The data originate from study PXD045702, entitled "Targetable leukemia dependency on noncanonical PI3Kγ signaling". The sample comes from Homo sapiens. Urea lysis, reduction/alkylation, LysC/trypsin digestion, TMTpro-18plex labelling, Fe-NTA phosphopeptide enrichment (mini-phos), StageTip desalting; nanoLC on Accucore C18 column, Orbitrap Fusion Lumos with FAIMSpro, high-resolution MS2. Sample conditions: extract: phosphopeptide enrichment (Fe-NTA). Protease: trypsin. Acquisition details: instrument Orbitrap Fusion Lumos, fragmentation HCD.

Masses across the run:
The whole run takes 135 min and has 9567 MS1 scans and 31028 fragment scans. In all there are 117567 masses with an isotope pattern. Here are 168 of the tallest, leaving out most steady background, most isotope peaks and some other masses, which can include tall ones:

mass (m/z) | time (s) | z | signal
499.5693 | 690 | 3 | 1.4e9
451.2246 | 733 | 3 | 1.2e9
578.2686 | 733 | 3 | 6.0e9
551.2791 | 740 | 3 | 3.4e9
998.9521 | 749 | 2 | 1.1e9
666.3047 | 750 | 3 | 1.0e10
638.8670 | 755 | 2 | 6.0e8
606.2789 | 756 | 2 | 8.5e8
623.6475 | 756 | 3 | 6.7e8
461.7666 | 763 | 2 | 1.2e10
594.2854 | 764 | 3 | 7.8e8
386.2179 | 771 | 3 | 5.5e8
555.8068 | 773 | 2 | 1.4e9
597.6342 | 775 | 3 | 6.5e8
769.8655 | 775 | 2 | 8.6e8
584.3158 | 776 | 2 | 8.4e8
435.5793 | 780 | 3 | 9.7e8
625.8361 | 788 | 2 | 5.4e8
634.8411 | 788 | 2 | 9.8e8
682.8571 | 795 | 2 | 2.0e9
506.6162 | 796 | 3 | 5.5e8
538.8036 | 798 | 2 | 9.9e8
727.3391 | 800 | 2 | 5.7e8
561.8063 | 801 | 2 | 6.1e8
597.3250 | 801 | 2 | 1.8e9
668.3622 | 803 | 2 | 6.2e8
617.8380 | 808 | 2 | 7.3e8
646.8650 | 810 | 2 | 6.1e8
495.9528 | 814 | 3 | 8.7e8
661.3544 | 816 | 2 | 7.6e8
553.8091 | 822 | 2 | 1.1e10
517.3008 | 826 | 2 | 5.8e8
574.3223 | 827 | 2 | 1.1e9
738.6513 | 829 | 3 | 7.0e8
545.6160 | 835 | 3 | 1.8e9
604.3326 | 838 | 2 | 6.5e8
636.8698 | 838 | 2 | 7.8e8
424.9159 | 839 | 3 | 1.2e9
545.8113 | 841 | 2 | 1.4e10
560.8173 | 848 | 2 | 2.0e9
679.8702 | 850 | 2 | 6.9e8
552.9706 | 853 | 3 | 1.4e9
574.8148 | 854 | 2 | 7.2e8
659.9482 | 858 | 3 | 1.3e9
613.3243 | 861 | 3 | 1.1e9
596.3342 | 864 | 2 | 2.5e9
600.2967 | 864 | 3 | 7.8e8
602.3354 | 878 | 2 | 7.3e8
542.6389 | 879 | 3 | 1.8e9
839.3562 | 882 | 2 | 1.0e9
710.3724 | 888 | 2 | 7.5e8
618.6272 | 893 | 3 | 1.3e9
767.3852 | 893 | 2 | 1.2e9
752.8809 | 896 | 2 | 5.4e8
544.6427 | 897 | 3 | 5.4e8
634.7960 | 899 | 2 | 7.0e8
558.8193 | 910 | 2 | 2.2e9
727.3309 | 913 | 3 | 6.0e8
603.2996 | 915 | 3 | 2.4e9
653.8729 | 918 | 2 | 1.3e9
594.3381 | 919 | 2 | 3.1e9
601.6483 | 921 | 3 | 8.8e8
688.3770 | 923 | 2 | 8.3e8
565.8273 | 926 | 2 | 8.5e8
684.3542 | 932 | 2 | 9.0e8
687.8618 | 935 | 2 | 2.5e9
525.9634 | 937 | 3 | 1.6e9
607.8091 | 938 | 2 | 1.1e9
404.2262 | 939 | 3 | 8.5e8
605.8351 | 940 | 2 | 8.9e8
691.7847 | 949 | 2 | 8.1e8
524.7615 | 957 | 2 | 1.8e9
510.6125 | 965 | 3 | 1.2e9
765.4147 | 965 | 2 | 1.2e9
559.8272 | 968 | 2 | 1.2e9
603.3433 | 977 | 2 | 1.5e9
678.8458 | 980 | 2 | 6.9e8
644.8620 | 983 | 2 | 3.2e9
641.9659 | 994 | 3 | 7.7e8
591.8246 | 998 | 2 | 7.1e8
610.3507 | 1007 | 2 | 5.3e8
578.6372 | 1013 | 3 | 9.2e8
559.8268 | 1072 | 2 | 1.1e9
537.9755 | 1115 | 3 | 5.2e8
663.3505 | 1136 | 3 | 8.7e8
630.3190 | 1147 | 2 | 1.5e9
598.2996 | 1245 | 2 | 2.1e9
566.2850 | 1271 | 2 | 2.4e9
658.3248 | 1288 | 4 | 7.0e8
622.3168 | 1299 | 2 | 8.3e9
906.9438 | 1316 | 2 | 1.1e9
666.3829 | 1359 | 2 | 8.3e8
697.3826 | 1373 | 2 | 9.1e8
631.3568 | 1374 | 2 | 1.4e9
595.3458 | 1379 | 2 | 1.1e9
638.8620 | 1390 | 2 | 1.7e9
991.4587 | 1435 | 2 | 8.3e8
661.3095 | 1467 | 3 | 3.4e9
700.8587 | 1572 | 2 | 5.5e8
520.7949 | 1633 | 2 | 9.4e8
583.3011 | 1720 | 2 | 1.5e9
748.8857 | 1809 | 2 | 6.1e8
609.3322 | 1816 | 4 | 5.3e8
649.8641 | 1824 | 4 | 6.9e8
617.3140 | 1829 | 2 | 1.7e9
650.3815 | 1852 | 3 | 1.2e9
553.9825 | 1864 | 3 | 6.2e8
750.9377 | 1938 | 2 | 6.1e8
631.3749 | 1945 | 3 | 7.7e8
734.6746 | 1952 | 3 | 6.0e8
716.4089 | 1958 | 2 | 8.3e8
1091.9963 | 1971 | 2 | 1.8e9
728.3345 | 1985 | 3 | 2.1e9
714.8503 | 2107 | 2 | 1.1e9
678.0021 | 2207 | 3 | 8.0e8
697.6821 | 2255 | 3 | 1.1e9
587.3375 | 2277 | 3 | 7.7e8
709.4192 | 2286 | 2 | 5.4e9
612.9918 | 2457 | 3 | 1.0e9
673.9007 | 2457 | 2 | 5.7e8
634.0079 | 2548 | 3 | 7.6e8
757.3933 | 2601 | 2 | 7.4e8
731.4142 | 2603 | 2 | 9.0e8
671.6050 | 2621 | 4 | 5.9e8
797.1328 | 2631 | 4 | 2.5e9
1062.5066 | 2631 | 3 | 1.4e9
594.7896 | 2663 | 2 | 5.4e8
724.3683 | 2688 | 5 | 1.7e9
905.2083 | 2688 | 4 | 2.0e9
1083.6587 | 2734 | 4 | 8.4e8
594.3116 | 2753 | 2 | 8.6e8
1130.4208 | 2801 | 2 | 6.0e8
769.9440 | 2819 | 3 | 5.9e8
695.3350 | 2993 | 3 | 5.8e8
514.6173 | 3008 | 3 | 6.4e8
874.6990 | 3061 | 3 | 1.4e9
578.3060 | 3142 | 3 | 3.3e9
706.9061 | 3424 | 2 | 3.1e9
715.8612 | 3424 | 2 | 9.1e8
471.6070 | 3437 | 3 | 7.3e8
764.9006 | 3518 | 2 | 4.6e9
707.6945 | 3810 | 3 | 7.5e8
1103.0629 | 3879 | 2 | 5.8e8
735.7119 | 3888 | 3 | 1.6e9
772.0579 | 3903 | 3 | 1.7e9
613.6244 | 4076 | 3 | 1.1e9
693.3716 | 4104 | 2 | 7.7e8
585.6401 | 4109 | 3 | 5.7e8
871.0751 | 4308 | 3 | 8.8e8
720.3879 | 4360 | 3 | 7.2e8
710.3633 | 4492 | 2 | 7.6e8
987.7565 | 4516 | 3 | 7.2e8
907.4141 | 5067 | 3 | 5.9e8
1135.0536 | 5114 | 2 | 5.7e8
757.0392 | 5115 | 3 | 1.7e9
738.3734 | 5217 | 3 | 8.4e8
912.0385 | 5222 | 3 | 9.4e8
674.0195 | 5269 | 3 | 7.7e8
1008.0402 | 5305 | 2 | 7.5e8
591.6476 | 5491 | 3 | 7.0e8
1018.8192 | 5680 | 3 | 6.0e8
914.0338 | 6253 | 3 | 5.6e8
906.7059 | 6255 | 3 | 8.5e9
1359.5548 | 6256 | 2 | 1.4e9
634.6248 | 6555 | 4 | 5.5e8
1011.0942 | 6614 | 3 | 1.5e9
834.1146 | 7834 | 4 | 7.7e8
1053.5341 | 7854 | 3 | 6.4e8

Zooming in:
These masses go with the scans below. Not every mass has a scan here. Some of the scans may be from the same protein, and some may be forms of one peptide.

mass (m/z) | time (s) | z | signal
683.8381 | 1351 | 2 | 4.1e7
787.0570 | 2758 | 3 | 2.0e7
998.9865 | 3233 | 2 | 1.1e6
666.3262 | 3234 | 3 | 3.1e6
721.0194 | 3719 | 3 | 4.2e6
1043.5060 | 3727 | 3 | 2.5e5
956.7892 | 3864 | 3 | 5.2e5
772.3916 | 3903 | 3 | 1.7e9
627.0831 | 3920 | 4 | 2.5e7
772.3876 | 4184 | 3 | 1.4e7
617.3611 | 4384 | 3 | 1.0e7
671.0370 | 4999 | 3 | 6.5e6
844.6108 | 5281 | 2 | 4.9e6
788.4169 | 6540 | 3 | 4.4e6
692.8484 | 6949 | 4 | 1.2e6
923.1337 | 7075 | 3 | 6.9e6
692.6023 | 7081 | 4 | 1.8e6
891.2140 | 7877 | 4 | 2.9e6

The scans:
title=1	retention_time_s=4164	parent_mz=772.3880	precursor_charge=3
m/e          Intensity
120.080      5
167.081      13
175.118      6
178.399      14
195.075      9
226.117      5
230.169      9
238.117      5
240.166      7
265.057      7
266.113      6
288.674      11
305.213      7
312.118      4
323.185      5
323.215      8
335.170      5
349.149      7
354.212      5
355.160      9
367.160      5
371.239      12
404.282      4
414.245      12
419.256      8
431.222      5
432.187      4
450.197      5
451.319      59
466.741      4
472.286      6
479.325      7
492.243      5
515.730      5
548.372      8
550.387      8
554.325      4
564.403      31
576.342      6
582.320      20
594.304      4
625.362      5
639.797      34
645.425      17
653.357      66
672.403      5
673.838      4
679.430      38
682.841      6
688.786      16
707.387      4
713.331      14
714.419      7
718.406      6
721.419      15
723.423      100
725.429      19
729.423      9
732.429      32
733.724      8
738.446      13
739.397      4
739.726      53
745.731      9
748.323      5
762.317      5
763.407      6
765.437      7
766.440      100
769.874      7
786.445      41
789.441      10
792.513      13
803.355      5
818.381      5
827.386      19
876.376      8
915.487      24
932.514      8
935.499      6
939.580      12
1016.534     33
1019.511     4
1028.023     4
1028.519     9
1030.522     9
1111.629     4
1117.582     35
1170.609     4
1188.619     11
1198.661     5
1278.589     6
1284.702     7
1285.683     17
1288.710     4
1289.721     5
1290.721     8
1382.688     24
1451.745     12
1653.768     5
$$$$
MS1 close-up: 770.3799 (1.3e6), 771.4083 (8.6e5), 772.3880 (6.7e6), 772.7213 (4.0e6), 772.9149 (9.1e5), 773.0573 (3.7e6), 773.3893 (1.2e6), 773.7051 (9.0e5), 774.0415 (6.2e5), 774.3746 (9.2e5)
Assigned peaks: [(175.118, "y1 +R"), (371.239, "y3 +PV"), (472.286, "y4 +T"), (672.403, "y6 +SL"), (729.423, "y7 +G"), (786.445, "y8 +G"), (915.487, "y9 +E"), (1016.534, "y10 +T"), (1117.582, "y11 +T"), (1188.619, "y12 +A"), (419.256, "b1 +(tmtpro)-N"), (582.320, "b2 +Y"), (653.357, "b3 +A"), (766.440, "b4 +L"), (354.212, "y3-NH3"), (1170.609, "y12-H2O"), (1451.745, "y15-H3PO4"), (932.514, "b6-H3PO4"), (554.325, "a2"), (625.362, "a3"), (738.446, "a4"), (739.726, "prec-H3PO4+++"), (305.213, "whole tag")]
Putative peptide: (tmtpro)-NYALPS(ph)PATTEGGSLTPVR [99%]

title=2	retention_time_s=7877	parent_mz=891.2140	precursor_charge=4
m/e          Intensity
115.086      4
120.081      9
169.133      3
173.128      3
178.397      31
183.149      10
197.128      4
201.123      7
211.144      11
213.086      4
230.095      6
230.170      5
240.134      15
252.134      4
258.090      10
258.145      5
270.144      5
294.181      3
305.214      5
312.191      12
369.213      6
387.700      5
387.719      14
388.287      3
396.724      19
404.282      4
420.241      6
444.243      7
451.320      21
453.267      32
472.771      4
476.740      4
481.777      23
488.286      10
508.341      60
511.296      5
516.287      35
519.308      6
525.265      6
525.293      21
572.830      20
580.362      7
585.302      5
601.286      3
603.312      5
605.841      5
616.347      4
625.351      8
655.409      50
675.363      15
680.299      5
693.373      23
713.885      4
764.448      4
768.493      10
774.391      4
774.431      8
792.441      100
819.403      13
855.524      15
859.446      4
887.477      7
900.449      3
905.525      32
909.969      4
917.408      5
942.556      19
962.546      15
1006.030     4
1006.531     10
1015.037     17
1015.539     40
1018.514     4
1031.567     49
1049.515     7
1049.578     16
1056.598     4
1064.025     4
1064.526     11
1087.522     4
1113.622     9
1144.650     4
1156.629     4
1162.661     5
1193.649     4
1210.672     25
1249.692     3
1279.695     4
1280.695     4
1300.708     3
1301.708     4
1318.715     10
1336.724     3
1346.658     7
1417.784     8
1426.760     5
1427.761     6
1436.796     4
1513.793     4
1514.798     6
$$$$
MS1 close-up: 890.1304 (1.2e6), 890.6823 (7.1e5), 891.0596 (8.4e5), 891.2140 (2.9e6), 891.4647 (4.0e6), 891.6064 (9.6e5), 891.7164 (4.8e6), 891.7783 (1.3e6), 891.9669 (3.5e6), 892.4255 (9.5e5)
Assigned peaks: [(451.320, "y1 +K(tmtpro)"), (508.341, "y2 +G"), (655.409, "y3 +F"), (768.493, "y4 +L"), (855.524, "y5 +S"), (942.556, "y6 +S"), (1056.598, "y7 +N"), (1113.622, "y8 +G"), (1210.672, "y9 +P"), (605.841, "y9++"), (1064.025, "y17++"), (404.282, "b1 +(tmtpro)-V"), (519.308, "b2 +D"), (693.373, "b4 +SS"), (792.441, "b5 +V"), (905.525, "b6 +L"), (962.546, "b7 +G"), (1049.578, "b8 +S"), (1162.661, "b9 +L"), (1249.692, "b10 +S"), (1336.724, "b11 +S"), (1193.649, "y9-NH3"), (1279.695, "y10-H3PO4"), (1426.760, "y11-H3PO4"), (713.885, "y11-H3PO4++"), (1513.793, "y12-H3PO4"), (859.446, "y14-H3PO4++"), (909.969, "y15-H3PO4++"), (1015.037, "y17-H3PO4++"), (675.363, "b4-H2O"), (774.431, "b5-H2O"), (1031.567, "b8-H2O"), (1144.650, "b9-H2O"), (1318.715, "b11-H2O"), (1417.784, "b12-H2O"), (764.448, "a5"), (169.133, "int(VP-CO)"), (173.128, "int(SL-CO)"), (183.149, "int(PL-CO)"), (197.128, "int(VP)"), (201.123, "int(SL)"), (211.144, "int(PL)"), (240.134, "int(LGS-H2O)"), (258.145, "int(LGS)"), (294.181, "int(PLT-H2O)"), (312.191, "int(PLT)"), (369.213, "int(PLTG)"), (603.312, "int(PLTGFS)"), (120.081, "immonium F"), (305.214, "whole tag"), (1015.539, "y17-H3PO4++ isotope"), (1280.695, "y10-H3PO4 isotope"), (1427.761, "y11-H3PO4 isotope"), (1514.798, "y12-H3PO4 isotope")]
Putative peptide: (tmtpro)-VDSSVLGSLSSVPLTGFSFS(ph)PGNSSLFGK(tmtpro) [98%]

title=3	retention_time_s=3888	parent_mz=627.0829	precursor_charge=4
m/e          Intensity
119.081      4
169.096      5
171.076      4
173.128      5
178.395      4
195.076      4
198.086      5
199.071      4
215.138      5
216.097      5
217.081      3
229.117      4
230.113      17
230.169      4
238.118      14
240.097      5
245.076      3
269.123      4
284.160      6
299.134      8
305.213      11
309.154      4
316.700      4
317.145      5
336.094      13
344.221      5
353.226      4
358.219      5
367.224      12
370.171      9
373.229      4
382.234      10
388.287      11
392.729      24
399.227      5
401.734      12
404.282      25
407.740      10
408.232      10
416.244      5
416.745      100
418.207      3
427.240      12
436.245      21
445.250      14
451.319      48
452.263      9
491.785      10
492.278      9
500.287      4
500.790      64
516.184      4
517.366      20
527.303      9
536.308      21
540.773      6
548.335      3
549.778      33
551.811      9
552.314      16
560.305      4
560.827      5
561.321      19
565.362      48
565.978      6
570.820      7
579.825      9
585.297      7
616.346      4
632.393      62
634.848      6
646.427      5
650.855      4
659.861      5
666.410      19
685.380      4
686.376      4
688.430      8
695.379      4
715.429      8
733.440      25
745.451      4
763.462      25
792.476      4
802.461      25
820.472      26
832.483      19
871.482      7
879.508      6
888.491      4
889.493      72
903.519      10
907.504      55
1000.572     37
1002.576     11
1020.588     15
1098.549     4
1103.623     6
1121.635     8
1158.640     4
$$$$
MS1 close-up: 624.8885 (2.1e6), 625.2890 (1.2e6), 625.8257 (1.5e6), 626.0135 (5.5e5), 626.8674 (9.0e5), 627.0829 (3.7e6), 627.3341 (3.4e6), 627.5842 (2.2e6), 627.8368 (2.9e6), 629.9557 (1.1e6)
Assigned peaks: [(451.319, "y1 +K(tmtpro)"), (565.362, "y2 +N"), (666.410, "y3 +T"), (763.462, "y4 +P"), (382.234, "y4++"), (1098.549, "y7 +PAS(ph)"), (549.778, "y7++"), (585.297, "y8++ +A"), (404.282, "b1 +(tmtpro)-V"), (517.366, "b2 +L"), (632.393, "b3 +D"), (733.440, "b4 +T"), (820.472, "b5 +S"), (907.504, "b6 +S"), (1020.588, "b7 +L"), (1121.635, "b8 +T"), (548.335, "y2-NH3"), (745.451, "y4-H2O"), (373.229, "y4-H2O++"), (832.483, "y5-H3PO4"), (416.745, "y5-H3PO4++"), (903.519, "y6-H3PO4"), (452.263, "y6-H3PO4++"), (1000.572, "y7-H3PO4"), (500.790, "y7-H3PO4++"), (540.773, "y7-H2O++"), (536.308, "y8-H3PO4++"), (1158.640, "y9-H3PO4"), (579.825, "y9-H3PO4++"), (715.429, "b4-H2O"), (802.461, "b5-H2O"), (889.493, "b6-H2O"), (1002.576, "b7-H2O"), (1103.623, "b8-H2O"), (792.476, "a5"), (879.508, "a6"), (169.096, "int(AP)"), (198.086, "int(QS-H2O)"), (199.071, "int(DT-H2O)"), (215.138, "int(LT)"), (216.097, "int(QS)"), (217.081, "int(DT)"), (229.117, "int(LD)"), (230.113, "int(TQ)"), (299.134, "int(TQS-H2O)"), (317.145, "int(TQS)"), (336.094, "int(PAS(ph))"), (305.213, "whole tag")]
Putative peptide: (tmtpro)-VLDTSSLTQSAPAS(ph)PTNK(tmtpro) [99%]

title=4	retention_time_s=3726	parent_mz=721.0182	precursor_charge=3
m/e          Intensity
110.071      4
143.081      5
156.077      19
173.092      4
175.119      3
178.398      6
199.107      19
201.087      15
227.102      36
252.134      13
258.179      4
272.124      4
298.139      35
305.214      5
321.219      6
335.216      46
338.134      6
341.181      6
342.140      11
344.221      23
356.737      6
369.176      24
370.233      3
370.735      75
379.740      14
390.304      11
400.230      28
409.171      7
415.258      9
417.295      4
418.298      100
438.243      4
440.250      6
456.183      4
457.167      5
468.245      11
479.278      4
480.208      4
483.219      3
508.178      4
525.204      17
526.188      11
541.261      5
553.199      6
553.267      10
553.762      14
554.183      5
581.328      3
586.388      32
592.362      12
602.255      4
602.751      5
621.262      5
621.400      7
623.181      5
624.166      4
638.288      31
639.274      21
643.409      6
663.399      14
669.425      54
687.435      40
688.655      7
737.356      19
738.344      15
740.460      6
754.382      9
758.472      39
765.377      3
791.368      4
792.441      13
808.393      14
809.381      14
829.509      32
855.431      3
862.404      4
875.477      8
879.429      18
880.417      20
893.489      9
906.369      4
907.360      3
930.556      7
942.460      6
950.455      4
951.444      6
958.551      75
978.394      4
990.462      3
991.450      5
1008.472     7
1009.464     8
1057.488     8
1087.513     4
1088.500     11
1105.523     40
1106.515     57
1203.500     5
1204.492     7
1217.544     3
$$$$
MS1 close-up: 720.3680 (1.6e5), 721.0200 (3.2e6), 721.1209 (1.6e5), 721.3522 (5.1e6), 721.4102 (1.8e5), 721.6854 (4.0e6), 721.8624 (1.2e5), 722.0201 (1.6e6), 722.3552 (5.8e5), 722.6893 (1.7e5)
Assigned peaks: [(156.077, "y1 +H"), (342.140, "y3 +GE"), (456.183, "y4 +N"), (623.181, "y5 +S(ph)"), (906.369, "y8 +AVI"), (1203.500, "y11 +PEA"), (602.255, "y11++"), (418.298, "b1 +(tmtpro)-L"), (586.388, "b3 +PA"), (687.435, "b4 +T"), (758.472, "b5 +A"), (829.509, "b6 +A"), (958.551, "b7 +E"), (525.204, "y5-H3PO4"), (638.288, "y6-H3PO4"), (737.356, "y7-H3PO4"), (808.393, "y8-H3PO4"), (879.429, "y9-H3PO4"), (1008.472, "y10-H3PO4"), (1105.523, "y11-H3PO4"), (553.267, "y11-H3PO4++"), (669.425, "b4-H2O"), (740.460, "b5-H2O"), (390.304, "a1"), (930.556, "a7"), (143.081, "int(AA)"), (173.092, "int(AT)"), (199.107, "int(EP-CO)"), (201.087, "int(AE)"), (227.102, "int(EP)"), (272.124, "int(AAE)"), (298.139, "int(AEP)"), (341.181, "int(PATA)"), (369.176, "int(AAEP)"), (468.245, "int(PEAAV)"), (541.261, "int(PATAAE)"), (581.328, "int(PEAAVI)"), (110.071, "immonium H"), (305.214, "whole tag")]
Putative peptide: (tmtpro)-LPATAAEPEAAVIS(ph)NGEH [99%]

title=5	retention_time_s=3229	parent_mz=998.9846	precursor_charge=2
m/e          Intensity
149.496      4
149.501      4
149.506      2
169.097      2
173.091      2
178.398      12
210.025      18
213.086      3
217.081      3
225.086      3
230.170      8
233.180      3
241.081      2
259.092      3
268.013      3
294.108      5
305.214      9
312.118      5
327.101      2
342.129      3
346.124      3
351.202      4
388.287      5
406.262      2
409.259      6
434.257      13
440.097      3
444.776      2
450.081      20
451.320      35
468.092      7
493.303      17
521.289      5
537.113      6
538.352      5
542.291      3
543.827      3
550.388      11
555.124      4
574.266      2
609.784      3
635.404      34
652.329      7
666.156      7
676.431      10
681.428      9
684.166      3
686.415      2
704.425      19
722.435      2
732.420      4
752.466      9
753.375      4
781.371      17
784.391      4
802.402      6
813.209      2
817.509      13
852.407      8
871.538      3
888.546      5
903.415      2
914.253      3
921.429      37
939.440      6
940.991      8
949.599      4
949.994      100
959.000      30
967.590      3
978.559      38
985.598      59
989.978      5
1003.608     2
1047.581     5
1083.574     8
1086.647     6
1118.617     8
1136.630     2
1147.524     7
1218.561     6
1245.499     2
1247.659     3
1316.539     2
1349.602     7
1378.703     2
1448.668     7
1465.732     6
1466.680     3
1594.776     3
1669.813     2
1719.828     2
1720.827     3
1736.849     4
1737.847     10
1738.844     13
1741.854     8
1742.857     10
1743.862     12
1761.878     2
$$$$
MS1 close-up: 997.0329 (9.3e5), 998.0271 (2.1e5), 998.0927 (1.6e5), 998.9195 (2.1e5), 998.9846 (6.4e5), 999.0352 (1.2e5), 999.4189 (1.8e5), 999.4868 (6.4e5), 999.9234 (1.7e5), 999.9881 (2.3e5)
Assigned peaks: [(451.320, "y1 +K(tmtpro)"), (550.388, "y2 +V"), (681.428, "y3 +M"), (752.466, "y4 +A"), (978.559, "y6 +PE"), (434.257, "b1 +(tmtpro)-E"), (521.289, "b2 +S"), (652.329, "b3 +M"), (781.371, "b4 +E"), (852.407, "b5 +A"), (1245.499, "b8 +S(ph)PE"), (1316.539, "b9 +A"), (1047.581, "y7-H3PO4"), (1118.617, "y8-H3PO4"), (1247.659, "y9-H3PO4"), (1378.703, "y10-H3PO4"), (1465.732, "y11-H3PO4"), (921.429, "b6-H3PO4"), (1147.524, "b8-H3PO4"), (1218.561, "b9-H3PO4"), (1349.602, "b10-H3PO4"), (1448.668, "b11-H3PO4"), (406.262, "a1"), (753.375, "a4"), (949.994, "prec-H3PO4++"), (989.978, "prec-H2O++"), (305.214, "whole tag")]
Putative peptide: (tmtpro)-ESMEAS(ph)PEAMVK(tmtpro) [99%]

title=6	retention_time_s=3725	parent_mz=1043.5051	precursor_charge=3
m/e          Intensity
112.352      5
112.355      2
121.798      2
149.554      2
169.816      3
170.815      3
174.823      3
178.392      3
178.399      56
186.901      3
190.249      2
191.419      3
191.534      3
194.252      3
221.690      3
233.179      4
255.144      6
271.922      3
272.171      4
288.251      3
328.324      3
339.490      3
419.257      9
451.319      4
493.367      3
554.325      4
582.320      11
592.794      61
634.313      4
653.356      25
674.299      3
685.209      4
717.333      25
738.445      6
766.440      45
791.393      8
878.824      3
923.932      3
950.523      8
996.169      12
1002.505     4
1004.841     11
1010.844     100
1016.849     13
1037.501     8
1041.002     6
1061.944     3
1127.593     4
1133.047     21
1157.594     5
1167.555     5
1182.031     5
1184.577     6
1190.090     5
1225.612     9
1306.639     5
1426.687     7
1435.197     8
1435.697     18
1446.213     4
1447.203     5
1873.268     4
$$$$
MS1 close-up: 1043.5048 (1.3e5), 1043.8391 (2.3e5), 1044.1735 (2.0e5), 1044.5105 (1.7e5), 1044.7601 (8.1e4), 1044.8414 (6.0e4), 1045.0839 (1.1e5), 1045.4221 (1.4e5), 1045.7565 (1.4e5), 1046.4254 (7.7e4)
Against scan 1, the neutral mass is about 813.35 Da heavier. Shared peaks include scan 1's b1, b2, b3 and b4. Shifted by that mass: scan 1's y3 to 1184.577 (y10 here).
Assigned peaks: [(272.171, "y2 +PR"), (717.333, "y6"), (1184.577, "y10"), (592.794, "y10++"), (1182.031, "y22++"), (419.257, "b1 +(tmtpro)-N"), (582.320, "b2 +Y"), (653.356, "b3 +A"), (766.440, "b4 +L"), (950.523, "b6 +PS"), (255.144, "y2-NH3"), (1167.555, "y10-NH3"), (634.313, "y11-H3PO4++"), (674.299, "y11-H2O++"), (791.393, "y15-H3PO4++"), (1041.002, "y20-H3PO4++"), (1133.047, "y22-H3PO4++"), (1306.639, "y25-H3PO4++"), (1157.594, "b20-H3PO4++"), (554.325, "a2"), (738.445, "a4"), (1010.844, "prec-H3PO4+++"), (1037.501, "prec-H2O+++")]
Putative peptide: (tmtpro)-NYALPSPATTEGGSLT(ph)PVRDSPC(cam)TPR [85%]; alternatively another sequence or form [15%]

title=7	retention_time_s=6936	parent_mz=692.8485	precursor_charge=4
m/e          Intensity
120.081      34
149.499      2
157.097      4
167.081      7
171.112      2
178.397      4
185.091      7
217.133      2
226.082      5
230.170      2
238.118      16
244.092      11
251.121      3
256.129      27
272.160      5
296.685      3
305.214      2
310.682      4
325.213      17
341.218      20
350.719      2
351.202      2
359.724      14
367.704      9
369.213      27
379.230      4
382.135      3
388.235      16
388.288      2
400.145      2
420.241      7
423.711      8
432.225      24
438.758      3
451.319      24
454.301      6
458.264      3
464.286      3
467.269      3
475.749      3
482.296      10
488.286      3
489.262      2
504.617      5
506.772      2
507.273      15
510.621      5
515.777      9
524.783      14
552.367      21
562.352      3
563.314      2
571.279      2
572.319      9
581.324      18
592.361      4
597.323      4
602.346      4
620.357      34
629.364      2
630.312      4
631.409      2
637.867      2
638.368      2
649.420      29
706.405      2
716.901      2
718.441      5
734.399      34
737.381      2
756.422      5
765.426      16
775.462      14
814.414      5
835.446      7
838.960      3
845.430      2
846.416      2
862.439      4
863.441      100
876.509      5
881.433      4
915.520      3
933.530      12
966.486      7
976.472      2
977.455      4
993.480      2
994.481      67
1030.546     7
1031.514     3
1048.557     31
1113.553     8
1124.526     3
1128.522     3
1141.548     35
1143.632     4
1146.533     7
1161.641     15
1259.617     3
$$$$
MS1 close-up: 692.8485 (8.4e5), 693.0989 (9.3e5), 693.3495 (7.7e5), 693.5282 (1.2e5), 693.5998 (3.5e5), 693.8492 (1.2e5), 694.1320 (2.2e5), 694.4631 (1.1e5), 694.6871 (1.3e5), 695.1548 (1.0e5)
Assigned peaks: [(451.319, "y1 +K(tmtpro)"), (552.367, "y2 +T"), (649.420, "y3 +P"), (325.213, "y3++"), (1031.514, "y7"), (1146.533, "y8 +N(deam)"), (1259.617, "y9 +L"), (630.312, "y9++"), (814.414, "y13++"), (420.241, "b1 +(tmtpro)-D"), (507.273, "b2 +S"), (620.357, "b3 +L"), (734.399, "b4 +N"), (863.441, "b5 +E"), (994.481, "b6 +M"), (1141.548, "b7 +F"), (631.409, "y3-H2O"), (718.441, "y4-H3PO4"), (359.724, "y4-H3PO4++"), (775.462, "y5-H3PO4"), (388.235, "y5-H3PO4++"), (876.509, "y6-H3PO4"), (438.758, "y6-H3PO4++"), (933.530, "y7-H3PO4"), (467.269, "y7-H3PO4++"), (1048.557, "y8-H3PO4"), (1128.522, "y8-H2O"), (524.783, "y8-H3PO4++"), (1161.641, "y9-H3PO4"), (581.324, "y9-H3PO4++"), (637.867, "y10-H3PO4++"), (716.901, "y12-H3PO4++"), (765.426, "y13-H3PO4++"), (838.960, "y14-H3PO4++"), (489.262, "b2-H2O"), (602.346, "b3-H2O"), (845.430, "b5-H2O"), (846.416, "b5-NH3"), (976.472, "b6-H2O"), (977.455, "b6-NH3"), (1124.526, "b7-NH3"), (592.361, "a3"), (706.405, "a4"), (835.446, "a5"), (966.486, "a6"), (1113.553, "a7"), (157.097, "int(PS-CO)"), (167.081, "int(PS-H2O)"), (185.091, "int(PS)"), (226.082, "int(NE-H2O)"), (238.118, "int(PSA-H2O)"), (244.092, "int(NE)"), (256.129, "int(PSA)"), (272.160, "int(SAI)"), (369.213, "int(PSAI)"), (482.296, "int(PSAIL)"), (597.323, "int(PSAILN(deam))"), (120.081, "immonium F"), (305.214, "whole tag"), (638.368, "y10-H3PO4++ isotope")]
Putative peptide: (tmtpro)-DSLNEMFPSAILN(deam)GTGS(ph)PTK(tmtpro) [90%]

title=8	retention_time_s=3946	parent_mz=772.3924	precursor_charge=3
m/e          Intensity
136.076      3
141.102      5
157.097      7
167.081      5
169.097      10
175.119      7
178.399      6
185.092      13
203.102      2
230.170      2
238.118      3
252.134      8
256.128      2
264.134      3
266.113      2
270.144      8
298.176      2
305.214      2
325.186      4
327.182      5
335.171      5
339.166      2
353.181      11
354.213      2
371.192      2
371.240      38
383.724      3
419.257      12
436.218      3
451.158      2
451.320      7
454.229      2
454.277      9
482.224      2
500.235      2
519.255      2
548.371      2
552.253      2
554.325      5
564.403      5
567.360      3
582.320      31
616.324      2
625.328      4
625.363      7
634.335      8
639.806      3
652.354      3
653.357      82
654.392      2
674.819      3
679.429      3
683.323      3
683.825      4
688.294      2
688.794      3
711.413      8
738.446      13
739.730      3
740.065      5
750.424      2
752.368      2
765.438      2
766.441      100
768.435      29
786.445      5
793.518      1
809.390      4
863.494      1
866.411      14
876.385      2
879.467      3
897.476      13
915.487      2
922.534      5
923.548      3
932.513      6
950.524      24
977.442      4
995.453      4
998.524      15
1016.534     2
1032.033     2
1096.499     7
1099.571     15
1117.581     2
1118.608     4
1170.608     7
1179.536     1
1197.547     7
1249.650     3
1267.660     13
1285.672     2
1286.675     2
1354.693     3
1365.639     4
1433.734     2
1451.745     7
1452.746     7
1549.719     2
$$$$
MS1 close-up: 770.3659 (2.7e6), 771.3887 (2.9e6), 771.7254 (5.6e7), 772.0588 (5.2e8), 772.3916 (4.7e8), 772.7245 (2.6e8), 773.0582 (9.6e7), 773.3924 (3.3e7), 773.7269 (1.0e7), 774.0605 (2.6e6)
The same precursor as scan 1, but 4 min earlier. A modification may sit on another residue here, which would move the fragments between the two sites. Recurring here: scan 1's b1, b2, b3, b4, y1 and y3.
Assigned peaks: [(175.119, "y1 +R"), (371.240, "y3 +PV"), (552.253, "y4 +T(ph)"), (752.368, "y6 +SL"), (809.390, "y7 +G"), (866.411, "y8 +G"), (995.453, "y9 +E"), (1096.499, "y10 +T"), (1197.547, "y11 +T"), (1365.639, "y13 +PA"), (683.323, "y13++"), (1549.719, "y15 +PS"), (419.257, "b1 +(tmtpro)-N"), (582.320, "b2 +Y"), (653.357, "b3 +A"), (766.441, "b4 +L"), (863.494, "b5 +P"), (950.524, "b6 +S"), (1118.608, "b8 +PA"), (354.213, "y3-NH3"), (454.277, "y4-H3PO4"), (567.360, "y5-H3PO4"), (654.392, "y6-H3PO4"), (711.413, "y7-H3PO4"), (768.435, "y8-H3PO4"), (897.476, "y9-H3PO4"), (977.442, "y9-H2O"), (998.524, "y10-H3PO4"), (1099.571, "y11-H3PO4"), (1179.536, "y11-H2O"), (1170.608, "y12-H3PO4"), (1267.660, "y13-H3PO4"), (634.335, "y13-H3PO4++"), (1354.693, "y14-H3PO4"), (1451.745, "y15-H3PO4"), (932.513, "b6-H2O"), (554.325, "a2"), (625.363, "a3"), (738.446, "a4"), (922.534, "a6"), (739.730, "prec-H3PO4+++"), (141.102, "int(PA-CO)"), (157.097, "int(PS-CO)"), (167.081, "int(PS-H2O)"), (169.097, "int(PA)"), (185.092, "int(PS)"), (203.102, "int(TT)"), (238.118, "int(SPA-H2O)"), (252.134, "int(PAT-H2O)"), (256.128, "int(SPA)"), (270.144, "int(PAT)"), (298.176, "int(LPS)"), (353.181, "int(PSPA)"), (371.192, "int(PATT)"), (454.229, "int(PSPAT)"), (500.235, "int(PATTE)"), (136.076, "immonium Y"), (305.214, "whole tag"), (683.825, "y13++ isotope"), (740.065, "prec-H3PO4+++ isotope"), (1452.746, "y15-H3PO4 isotope")]
Putative peptide: (tmtpro)-NYALPSPATTEGGSLT(ph)PVR [99%]

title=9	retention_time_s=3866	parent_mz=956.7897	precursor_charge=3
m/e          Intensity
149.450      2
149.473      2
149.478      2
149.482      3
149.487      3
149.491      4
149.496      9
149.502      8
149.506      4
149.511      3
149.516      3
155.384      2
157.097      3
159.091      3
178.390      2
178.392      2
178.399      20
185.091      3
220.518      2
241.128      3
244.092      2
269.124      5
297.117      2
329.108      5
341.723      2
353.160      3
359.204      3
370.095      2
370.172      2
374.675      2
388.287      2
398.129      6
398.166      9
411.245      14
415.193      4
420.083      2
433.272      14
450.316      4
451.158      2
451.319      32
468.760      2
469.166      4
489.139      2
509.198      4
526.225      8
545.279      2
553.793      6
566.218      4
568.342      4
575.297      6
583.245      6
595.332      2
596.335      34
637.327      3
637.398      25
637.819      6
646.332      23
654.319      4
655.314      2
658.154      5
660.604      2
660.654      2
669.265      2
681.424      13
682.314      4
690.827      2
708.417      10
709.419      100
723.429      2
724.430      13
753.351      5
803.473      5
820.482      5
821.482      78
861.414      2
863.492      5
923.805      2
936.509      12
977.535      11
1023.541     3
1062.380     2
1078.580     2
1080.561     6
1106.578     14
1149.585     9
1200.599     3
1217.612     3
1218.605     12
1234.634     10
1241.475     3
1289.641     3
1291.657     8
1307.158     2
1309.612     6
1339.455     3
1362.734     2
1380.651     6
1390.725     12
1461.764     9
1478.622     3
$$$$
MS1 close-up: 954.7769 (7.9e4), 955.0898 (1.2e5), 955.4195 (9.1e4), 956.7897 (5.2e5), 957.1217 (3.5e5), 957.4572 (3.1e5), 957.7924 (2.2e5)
Assigned peaks: [(451.319, "y1 +K(tmtpro)"), (637.398, "y2 +W"), (724.430, "y3 +S"), (821.482, "y4 +P"), (411.245, "y4++"), (936.509, "y5 +D"), (468.760, "y5++"), (1023.541, "y6 +S"), (1080.561, "y7 +G"), (1478.622, "y10 +AC(cam)S(ph)"), (433.272, "b1 +(tmtpro)-Q"), (596.335, "b2 +Y"), (709.419, "b3 +L"), (863.492, "b5 +PG"), (977.535, "b6 +N"), (1106.578, "b7 +E"), (1234.634, "b8 +Q"), (1291.657, "b9 +G"), (1390.725, "b10 +V"), (1461.764, "b11 +A"), (803.473, "y4-H2O"), (1149.585, "y8-H3PO4"), (575.297, "y8-H3PO4++"), (1309.612, "y9-H3PO4"), (655.314, "y9-H3PO4++"), (1380.651, "y10-H3PO4"), (690.827, "y10-H3PO4++"), (1217.612, "b8-NH3"), (568.342, "a2"), (681.424, "a3"), (1078.580, "a7"), (1362.734, "a10"), (157.097, "int(GV)"), (185.091, "int(PS)"), (244.092, "int(NE)"), (269.124, "int(PGN)"), (398.166, "int(PGNE)"), (526.225, "int(PGNEQ)"), (583.245, "int(PGNEQG)"), (159.091, "immonium W")]
Putative peptide: (tmtpro)-QYLPGNEQGVAC(cam)S(ph)GSDPSWK(tmtpro) [99%]

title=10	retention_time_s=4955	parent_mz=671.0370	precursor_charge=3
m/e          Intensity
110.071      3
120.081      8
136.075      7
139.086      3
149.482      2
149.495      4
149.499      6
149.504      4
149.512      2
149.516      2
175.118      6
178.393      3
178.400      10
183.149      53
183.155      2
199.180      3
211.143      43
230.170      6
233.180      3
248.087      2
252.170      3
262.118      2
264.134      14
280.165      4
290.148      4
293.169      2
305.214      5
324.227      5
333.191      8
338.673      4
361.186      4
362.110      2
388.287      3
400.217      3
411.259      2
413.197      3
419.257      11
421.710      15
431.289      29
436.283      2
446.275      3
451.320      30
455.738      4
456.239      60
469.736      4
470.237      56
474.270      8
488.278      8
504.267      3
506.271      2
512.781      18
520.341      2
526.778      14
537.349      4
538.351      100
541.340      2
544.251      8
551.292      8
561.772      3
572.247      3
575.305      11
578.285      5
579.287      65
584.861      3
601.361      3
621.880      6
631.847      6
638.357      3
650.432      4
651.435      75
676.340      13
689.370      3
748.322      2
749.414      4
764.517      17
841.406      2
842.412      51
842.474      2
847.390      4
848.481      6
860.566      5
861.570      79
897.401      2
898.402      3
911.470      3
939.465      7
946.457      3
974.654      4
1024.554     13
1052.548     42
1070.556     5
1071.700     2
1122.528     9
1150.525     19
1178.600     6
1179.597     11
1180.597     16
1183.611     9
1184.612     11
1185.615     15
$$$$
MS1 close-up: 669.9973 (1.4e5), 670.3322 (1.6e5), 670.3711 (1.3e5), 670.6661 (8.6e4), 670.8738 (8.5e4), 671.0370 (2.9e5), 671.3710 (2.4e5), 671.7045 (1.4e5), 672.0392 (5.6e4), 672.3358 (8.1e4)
Assigned peaks: [(451.320, "y1 +K(tmtpro)"), (538.351, "y2 +S"), (651.435, "y3 +I"), (764.517, "y4 +L"), (861.570, "y5 +P"), (431.289, "y5++"), (974.654, "y6 +L"), (1071.700, "y7 +P"), (419.257, "b1 +(tmtpro)-N"), (579.287, "b2 +C(cam)"), (676.340, "b3 +P"), (1150.525, "b7"), (520.341, "y2-H2O"), (842.412, "b5-H3PO4"), (939.465, "b6-H3PO4"), (1052.548, "b7-H3PO4"), (551.292, "a2"), (1122.528, "a7"), (183.149, "int(PL-CO)"), (211.143, "int(PL)"), (324.227, "int(LPL)"), (362.110, "int(PPS(ph))"), (411.259, "int(PLIS)"), (572.247, "int(PPS(ph)PL)"), (305.214, "whole tag")]
Putative peptide: (tmtpro)-NC(cam)PPS(ph)PLPLISK(tmtpro) [99%]

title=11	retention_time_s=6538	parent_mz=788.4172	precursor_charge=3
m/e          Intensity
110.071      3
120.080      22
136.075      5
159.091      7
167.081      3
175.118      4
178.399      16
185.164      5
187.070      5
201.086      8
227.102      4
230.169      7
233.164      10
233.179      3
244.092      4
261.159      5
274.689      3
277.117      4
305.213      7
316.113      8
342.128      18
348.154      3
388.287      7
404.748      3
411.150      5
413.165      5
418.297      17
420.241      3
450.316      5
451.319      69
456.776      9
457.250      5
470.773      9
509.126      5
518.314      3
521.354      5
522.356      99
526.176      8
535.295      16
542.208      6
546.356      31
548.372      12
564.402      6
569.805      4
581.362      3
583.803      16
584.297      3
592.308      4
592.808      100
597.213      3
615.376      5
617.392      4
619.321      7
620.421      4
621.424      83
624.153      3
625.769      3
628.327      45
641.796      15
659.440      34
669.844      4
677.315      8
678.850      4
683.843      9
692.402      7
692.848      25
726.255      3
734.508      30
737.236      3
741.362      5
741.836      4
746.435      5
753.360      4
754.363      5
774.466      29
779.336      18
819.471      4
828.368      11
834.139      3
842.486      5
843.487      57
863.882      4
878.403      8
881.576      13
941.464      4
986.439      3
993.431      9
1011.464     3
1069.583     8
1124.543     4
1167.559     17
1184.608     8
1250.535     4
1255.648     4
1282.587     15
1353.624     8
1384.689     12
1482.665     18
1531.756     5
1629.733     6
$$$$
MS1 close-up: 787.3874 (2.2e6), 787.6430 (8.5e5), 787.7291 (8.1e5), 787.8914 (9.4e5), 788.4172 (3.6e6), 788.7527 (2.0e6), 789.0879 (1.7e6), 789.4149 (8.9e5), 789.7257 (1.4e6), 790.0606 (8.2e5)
Assigned peaks: [(451.319, "y1 +K(tmtpro)"), (522.356, "y2 +A"), (621.424, "y3 +V"), (734.508, "y4 +I"), (881.576, "y5 +F"), (418.297, "b1 +(tmtpro)-L"), (546.356, "b2 +Q"), (659.440, "b3 +L"), (774.466, "b4 +D"), (941.464, "b5 +S(ph)"), (1167.559, "b7 +PE"), (1282.587, "b8 +D"), (1353.624, "b9 +A"), (1482.665, "b10 +E"), (1629.733, "b11 +F"), (843.487, "b5-H3PO4"), (1069.583, "b7-H3PO4"), (1184.608, "b8-H3PO4"), (1255.648, "b9-H3PO4"), (1384.689, "b10-H3PO4"), (1531.756, "b11-H3PO4"), (187.070, "int(DA)"), (201.086, "int(AE)"), (227.102, "int(PE)"), (233.164, "int(FI-CO)"), (261.159, "int(FI)"), (277.117, "int(EF)"), (316.113, "int(EDA)"), (342.128, "int(PED)"), (348.154, "int(AEF)"), (413.165, "int(PEDA)"), (509.126, "int(DS(ph)PE)"), (542.208, "int(PEDAE)"), (120.080, "immonium F"), (305.213, "whole tag")]
Putative peptide: (tmtpro)-LQLDS(ph)PEDAEFIVAK(tmtpro) [99%]

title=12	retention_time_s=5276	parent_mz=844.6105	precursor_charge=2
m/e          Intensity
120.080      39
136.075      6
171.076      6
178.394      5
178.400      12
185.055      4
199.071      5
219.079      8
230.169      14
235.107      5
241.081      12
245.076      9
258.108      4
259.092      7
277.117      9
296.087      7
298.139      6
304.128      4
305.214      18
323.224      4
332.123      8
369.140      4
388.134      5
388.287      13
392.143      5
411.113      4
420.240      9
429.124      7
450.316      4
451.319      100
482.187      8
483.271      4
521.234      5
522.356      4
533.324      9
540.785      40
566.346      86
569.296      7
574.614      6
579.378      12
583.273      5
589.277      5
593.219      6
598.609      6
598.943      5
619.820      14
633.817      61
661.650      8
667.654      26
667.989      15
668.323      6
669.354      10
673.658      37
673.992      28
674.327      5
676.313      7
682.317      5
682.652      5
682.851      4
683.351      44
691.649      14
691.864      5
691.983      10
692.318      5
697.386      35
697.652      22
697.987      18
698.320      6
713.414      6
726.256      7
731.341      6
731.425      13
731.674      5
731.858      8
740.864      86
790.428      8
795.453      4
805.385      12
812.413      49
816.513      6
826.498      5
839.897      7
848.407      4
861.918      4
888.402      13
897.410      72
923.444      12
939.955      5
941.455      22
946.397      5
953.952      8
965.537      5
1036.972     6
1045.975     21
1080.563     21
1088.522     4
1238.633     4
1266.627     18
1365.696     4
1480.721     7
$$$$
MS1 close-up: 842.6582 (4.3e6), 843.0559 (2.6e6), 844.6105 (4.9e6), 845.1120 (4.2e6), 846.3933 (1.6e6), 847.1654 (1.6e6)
Assigned peaks: nothing assigned
Putative peptide: no peptide assigned

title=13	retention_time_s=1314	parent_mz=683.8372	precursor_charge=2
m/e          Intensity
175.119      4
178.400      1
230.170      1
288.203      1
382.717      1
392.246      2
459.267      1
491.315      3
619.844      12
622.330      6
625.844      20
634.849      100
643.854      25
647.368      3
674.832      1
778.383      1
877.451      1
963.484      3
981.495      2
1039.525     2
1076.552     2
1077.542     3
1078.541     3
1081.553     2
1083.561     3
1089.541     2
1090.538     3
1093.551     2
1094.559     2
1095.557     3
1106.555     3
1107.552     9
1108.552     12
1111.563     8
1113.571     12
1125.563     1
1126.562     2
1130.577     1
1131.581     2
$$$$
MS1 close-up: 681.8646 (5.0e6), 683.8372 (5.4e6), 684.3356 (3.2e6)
Assigned peaks: [(175.119, "y1 +R"), (288.203, "y2 +I"), (459.267, "y4 +GN"), (622.330, "y5 +Y"), (392.246, "b1 +(tmtpro)-S"), (491.315, "b2 +V"), (778.383, "y7-H3PO4"), (877.451, "y8-H3PO4"), (647.368, "b4-H3PO4"), (981.495, "b7-H3PO4"), (634.849, "prec-H3PO4++"), (674.832, "prec-H2O++")]
Putative peptide: (tmtpro)-SVSS(ph)YGNIR [50%]; alternatively (tmtpro)-SVS(ph)SYGNIR [50%]
The peaks do not settle the modification site.

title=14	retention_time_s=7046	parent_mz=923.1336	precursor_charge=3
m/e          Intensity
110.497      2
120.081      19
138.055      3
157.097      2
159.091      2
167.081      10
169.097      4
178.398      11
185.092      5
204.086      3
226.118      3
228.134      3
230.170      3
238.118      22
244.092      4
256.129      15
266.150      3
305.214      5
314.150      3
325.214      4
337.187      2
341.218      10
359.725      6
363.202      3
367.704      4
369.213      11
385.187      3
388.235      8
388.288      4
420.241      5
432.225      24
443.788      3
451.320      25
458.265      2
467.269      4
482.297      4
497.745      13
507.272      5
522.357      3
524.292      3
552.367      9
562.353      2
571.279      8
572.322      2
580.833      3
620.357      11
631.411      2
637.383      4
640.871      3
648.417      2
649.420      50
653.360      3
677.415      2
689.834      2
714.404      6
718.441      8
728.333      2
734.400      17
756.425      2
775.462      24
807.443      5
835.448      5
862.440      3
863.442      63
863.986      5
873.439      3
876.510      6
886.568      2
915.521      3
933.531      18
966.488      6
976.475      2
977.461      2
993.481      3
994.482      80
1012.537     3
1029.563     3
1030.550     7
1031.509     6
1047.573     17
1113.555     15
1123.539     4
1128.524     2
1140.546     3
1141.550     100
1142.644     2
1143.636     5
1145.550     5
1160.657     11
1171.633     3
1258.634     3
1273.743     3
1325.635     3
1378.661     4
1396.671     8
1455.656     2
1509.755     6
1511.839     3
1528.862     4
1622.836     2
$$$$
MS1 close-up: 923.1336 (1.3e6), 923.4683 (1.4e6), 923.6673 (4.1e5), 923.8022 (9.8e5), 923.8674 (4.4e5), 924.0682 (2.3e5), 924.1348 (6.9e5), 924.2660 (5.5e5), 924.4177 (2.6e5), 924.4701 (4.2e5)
Relative to scan 7, the neutral mass is about 0.99 Da lighter. The peaks in common include scan 7's b5, b6, b7, y1, y2, y3, y3++ and y7. Shifted by that mass: scan 7's y8 to 1145.550, y9 to 1258.634.
Assigned peaks: [(451.320, "y1 +K(tmtpro)"), (552.367, "y2 +T"), (649.420, "y3 +P"), (325.214, "y3++"), (873.439, "y5 +GS(ph)"), (1031.509, "y7 +GT"), (1145.550, "y8 +N"), (1258.634, "y9 +L"), (420.241, "b1 +(tmtpro)-D"), (507.272, "b2 +S"), (620.357, "b3 +L"), (734.400, "b4 +N"), (863.442, "b5 +E"), (994.482, "b6 +M"), (1141.550, "b7 +F"), (1325.635, "b9 +PS"), (1396.671, "b10 +A"), (1509.755, "b11 +I"), (1622.836, "b12 +L"), (631.411, "y3-H2O"), (718.441, "y4-H3PO4"), (359.725, "y4-H3PO4++"), (775.462, "y5-H3PO4"), (388.235, "y5-H3PO4++"), (876.510, "y6-H3PO4"), (933.531, "y7-H3PO4"), (467.269, "y7-H3PO4++"), (1047.573, "y8-H3PO4"), (1128.524, "y8-NH3"), (524.292, "y8-H3PO4++"), (1160.657, "y9-H3PO4"), (580.833, "y9-H3PO4++"), (1273.743, "y10-H3PO4"), (1528.862, "y13-H3PO4"), (976.475, "b6-H2O"), (977.461, "b6-NH3"), (1123.539, "b7-H2O"), (1378.661, "b10-H2O"), (835.448, "a5"), (966.488, "a6"), (1113.555, "a7"), (157.097, "int(PS-CO)"), (167.081, "int(PS-H2O)"), (185.092, "int(PS)"), (228.134, "int(LN)"), (238.118, "int(PSA-H2O)"), (244.092, "int(NE)"), (256.129, "int(PSA)"), (341.218, "int(ILN)"), (369.213, "int(PSAI)"), (482.297, "int(PSAIL)"), (120.081, "immonium F"), (305.214, "whole tag")]
Putative peptide: (tmtpro)-DSLNEMFPSAILNGTGS(ph)PTK(tmtpro) [99%]

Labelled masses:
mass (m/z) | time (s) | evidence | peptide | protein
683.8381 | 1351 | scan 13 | (tmtpro)-SVSS(ph)YGNIR (site uncertain) | RPTOR
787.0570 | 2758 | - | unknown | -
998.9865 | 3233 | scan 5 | (tmtpro)-ESMEAS(ph)PEAMVK(tmtpro) | MAP7D3
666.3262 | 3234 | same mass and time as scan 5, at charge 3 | (tmtpro)-ESMEAS(ph)PEAMVK(tmtpro) | MAP7D3
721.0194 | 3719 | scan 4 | (tmtpro)-LPATAAEPEAAVIS(ph)NGEH | HMGCS1
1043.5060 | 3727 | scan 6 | (tmtpro)-NYALPSPATTEGGSLT(ph)PVRDSPC(cam)TPR | RPTOR
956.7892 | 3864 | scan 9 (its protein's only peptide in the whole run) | (tmtpro)-QYLPGNEQGVAC(cam)S(ph)GSDPSWK(tmtpro) | CIAO1 (rests on one peptide)
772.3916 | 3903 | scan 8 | (tmtpro)-NYALPSPATTEGGSLT(ph)PVR | RPTOR
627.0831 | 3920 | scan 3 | (tmtpro)-VLDTSSLTQSAPAS(ph)PTNK(tmtpro) | RPTOR
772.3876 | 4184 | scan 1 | (tmtpro)-NYALPS(ph)PATTEGGSLTPVR | RPTOR
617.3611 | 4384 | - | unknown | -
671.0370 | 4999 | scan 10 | (tmtpro)-NC(cam)PPS(ph)PLPLISK(tmtpro) | MAP7D3
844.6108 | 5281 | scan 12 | unknown | -
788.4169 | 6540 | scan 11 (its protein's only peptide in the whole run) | (tmtpro)-LQLDS(ph)PEDAEFIVAK(tmtpro) | PSMD3 (rests on one peptide)
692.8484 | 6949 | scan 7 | (tmtpro)-DSLNEMFPSAILN(deam)GTGS(ph)PTK(tmtpro) | MAP7D3
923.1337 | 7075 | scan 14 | (tmtpro)-DSLNEMFPSAILNGTGS(ph)PTK(tmtpro) | MAP7D3
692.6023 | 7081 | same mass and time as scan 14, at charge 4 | (tmtpro)-DSLNEMFPSAILNGTGS(ph)PTK(tmtpro) | MAP7D3
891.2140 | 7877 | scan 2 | (tmtpro)-VDSSVLGSLSSVPLTGFSFS(ph)PGNSSLFGK(tmtpro) | NUP50

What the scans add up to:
- Scans 1, 3, 6, 8 and 13: 4 peptides of Regulatory-associated protein of mTOR (RPTOR, Q8N122). These scans cover residues 691-716, 719-727 and 850-867 of its 1335 residues.
- Scans 5, 7, 10 and 14: 3 peptides of MAP7 domain-containing protein 3 (MAP7D3, Q8IWC1). These scans cover residues 436-447, 520-531 and 754-773 of its 876 residues.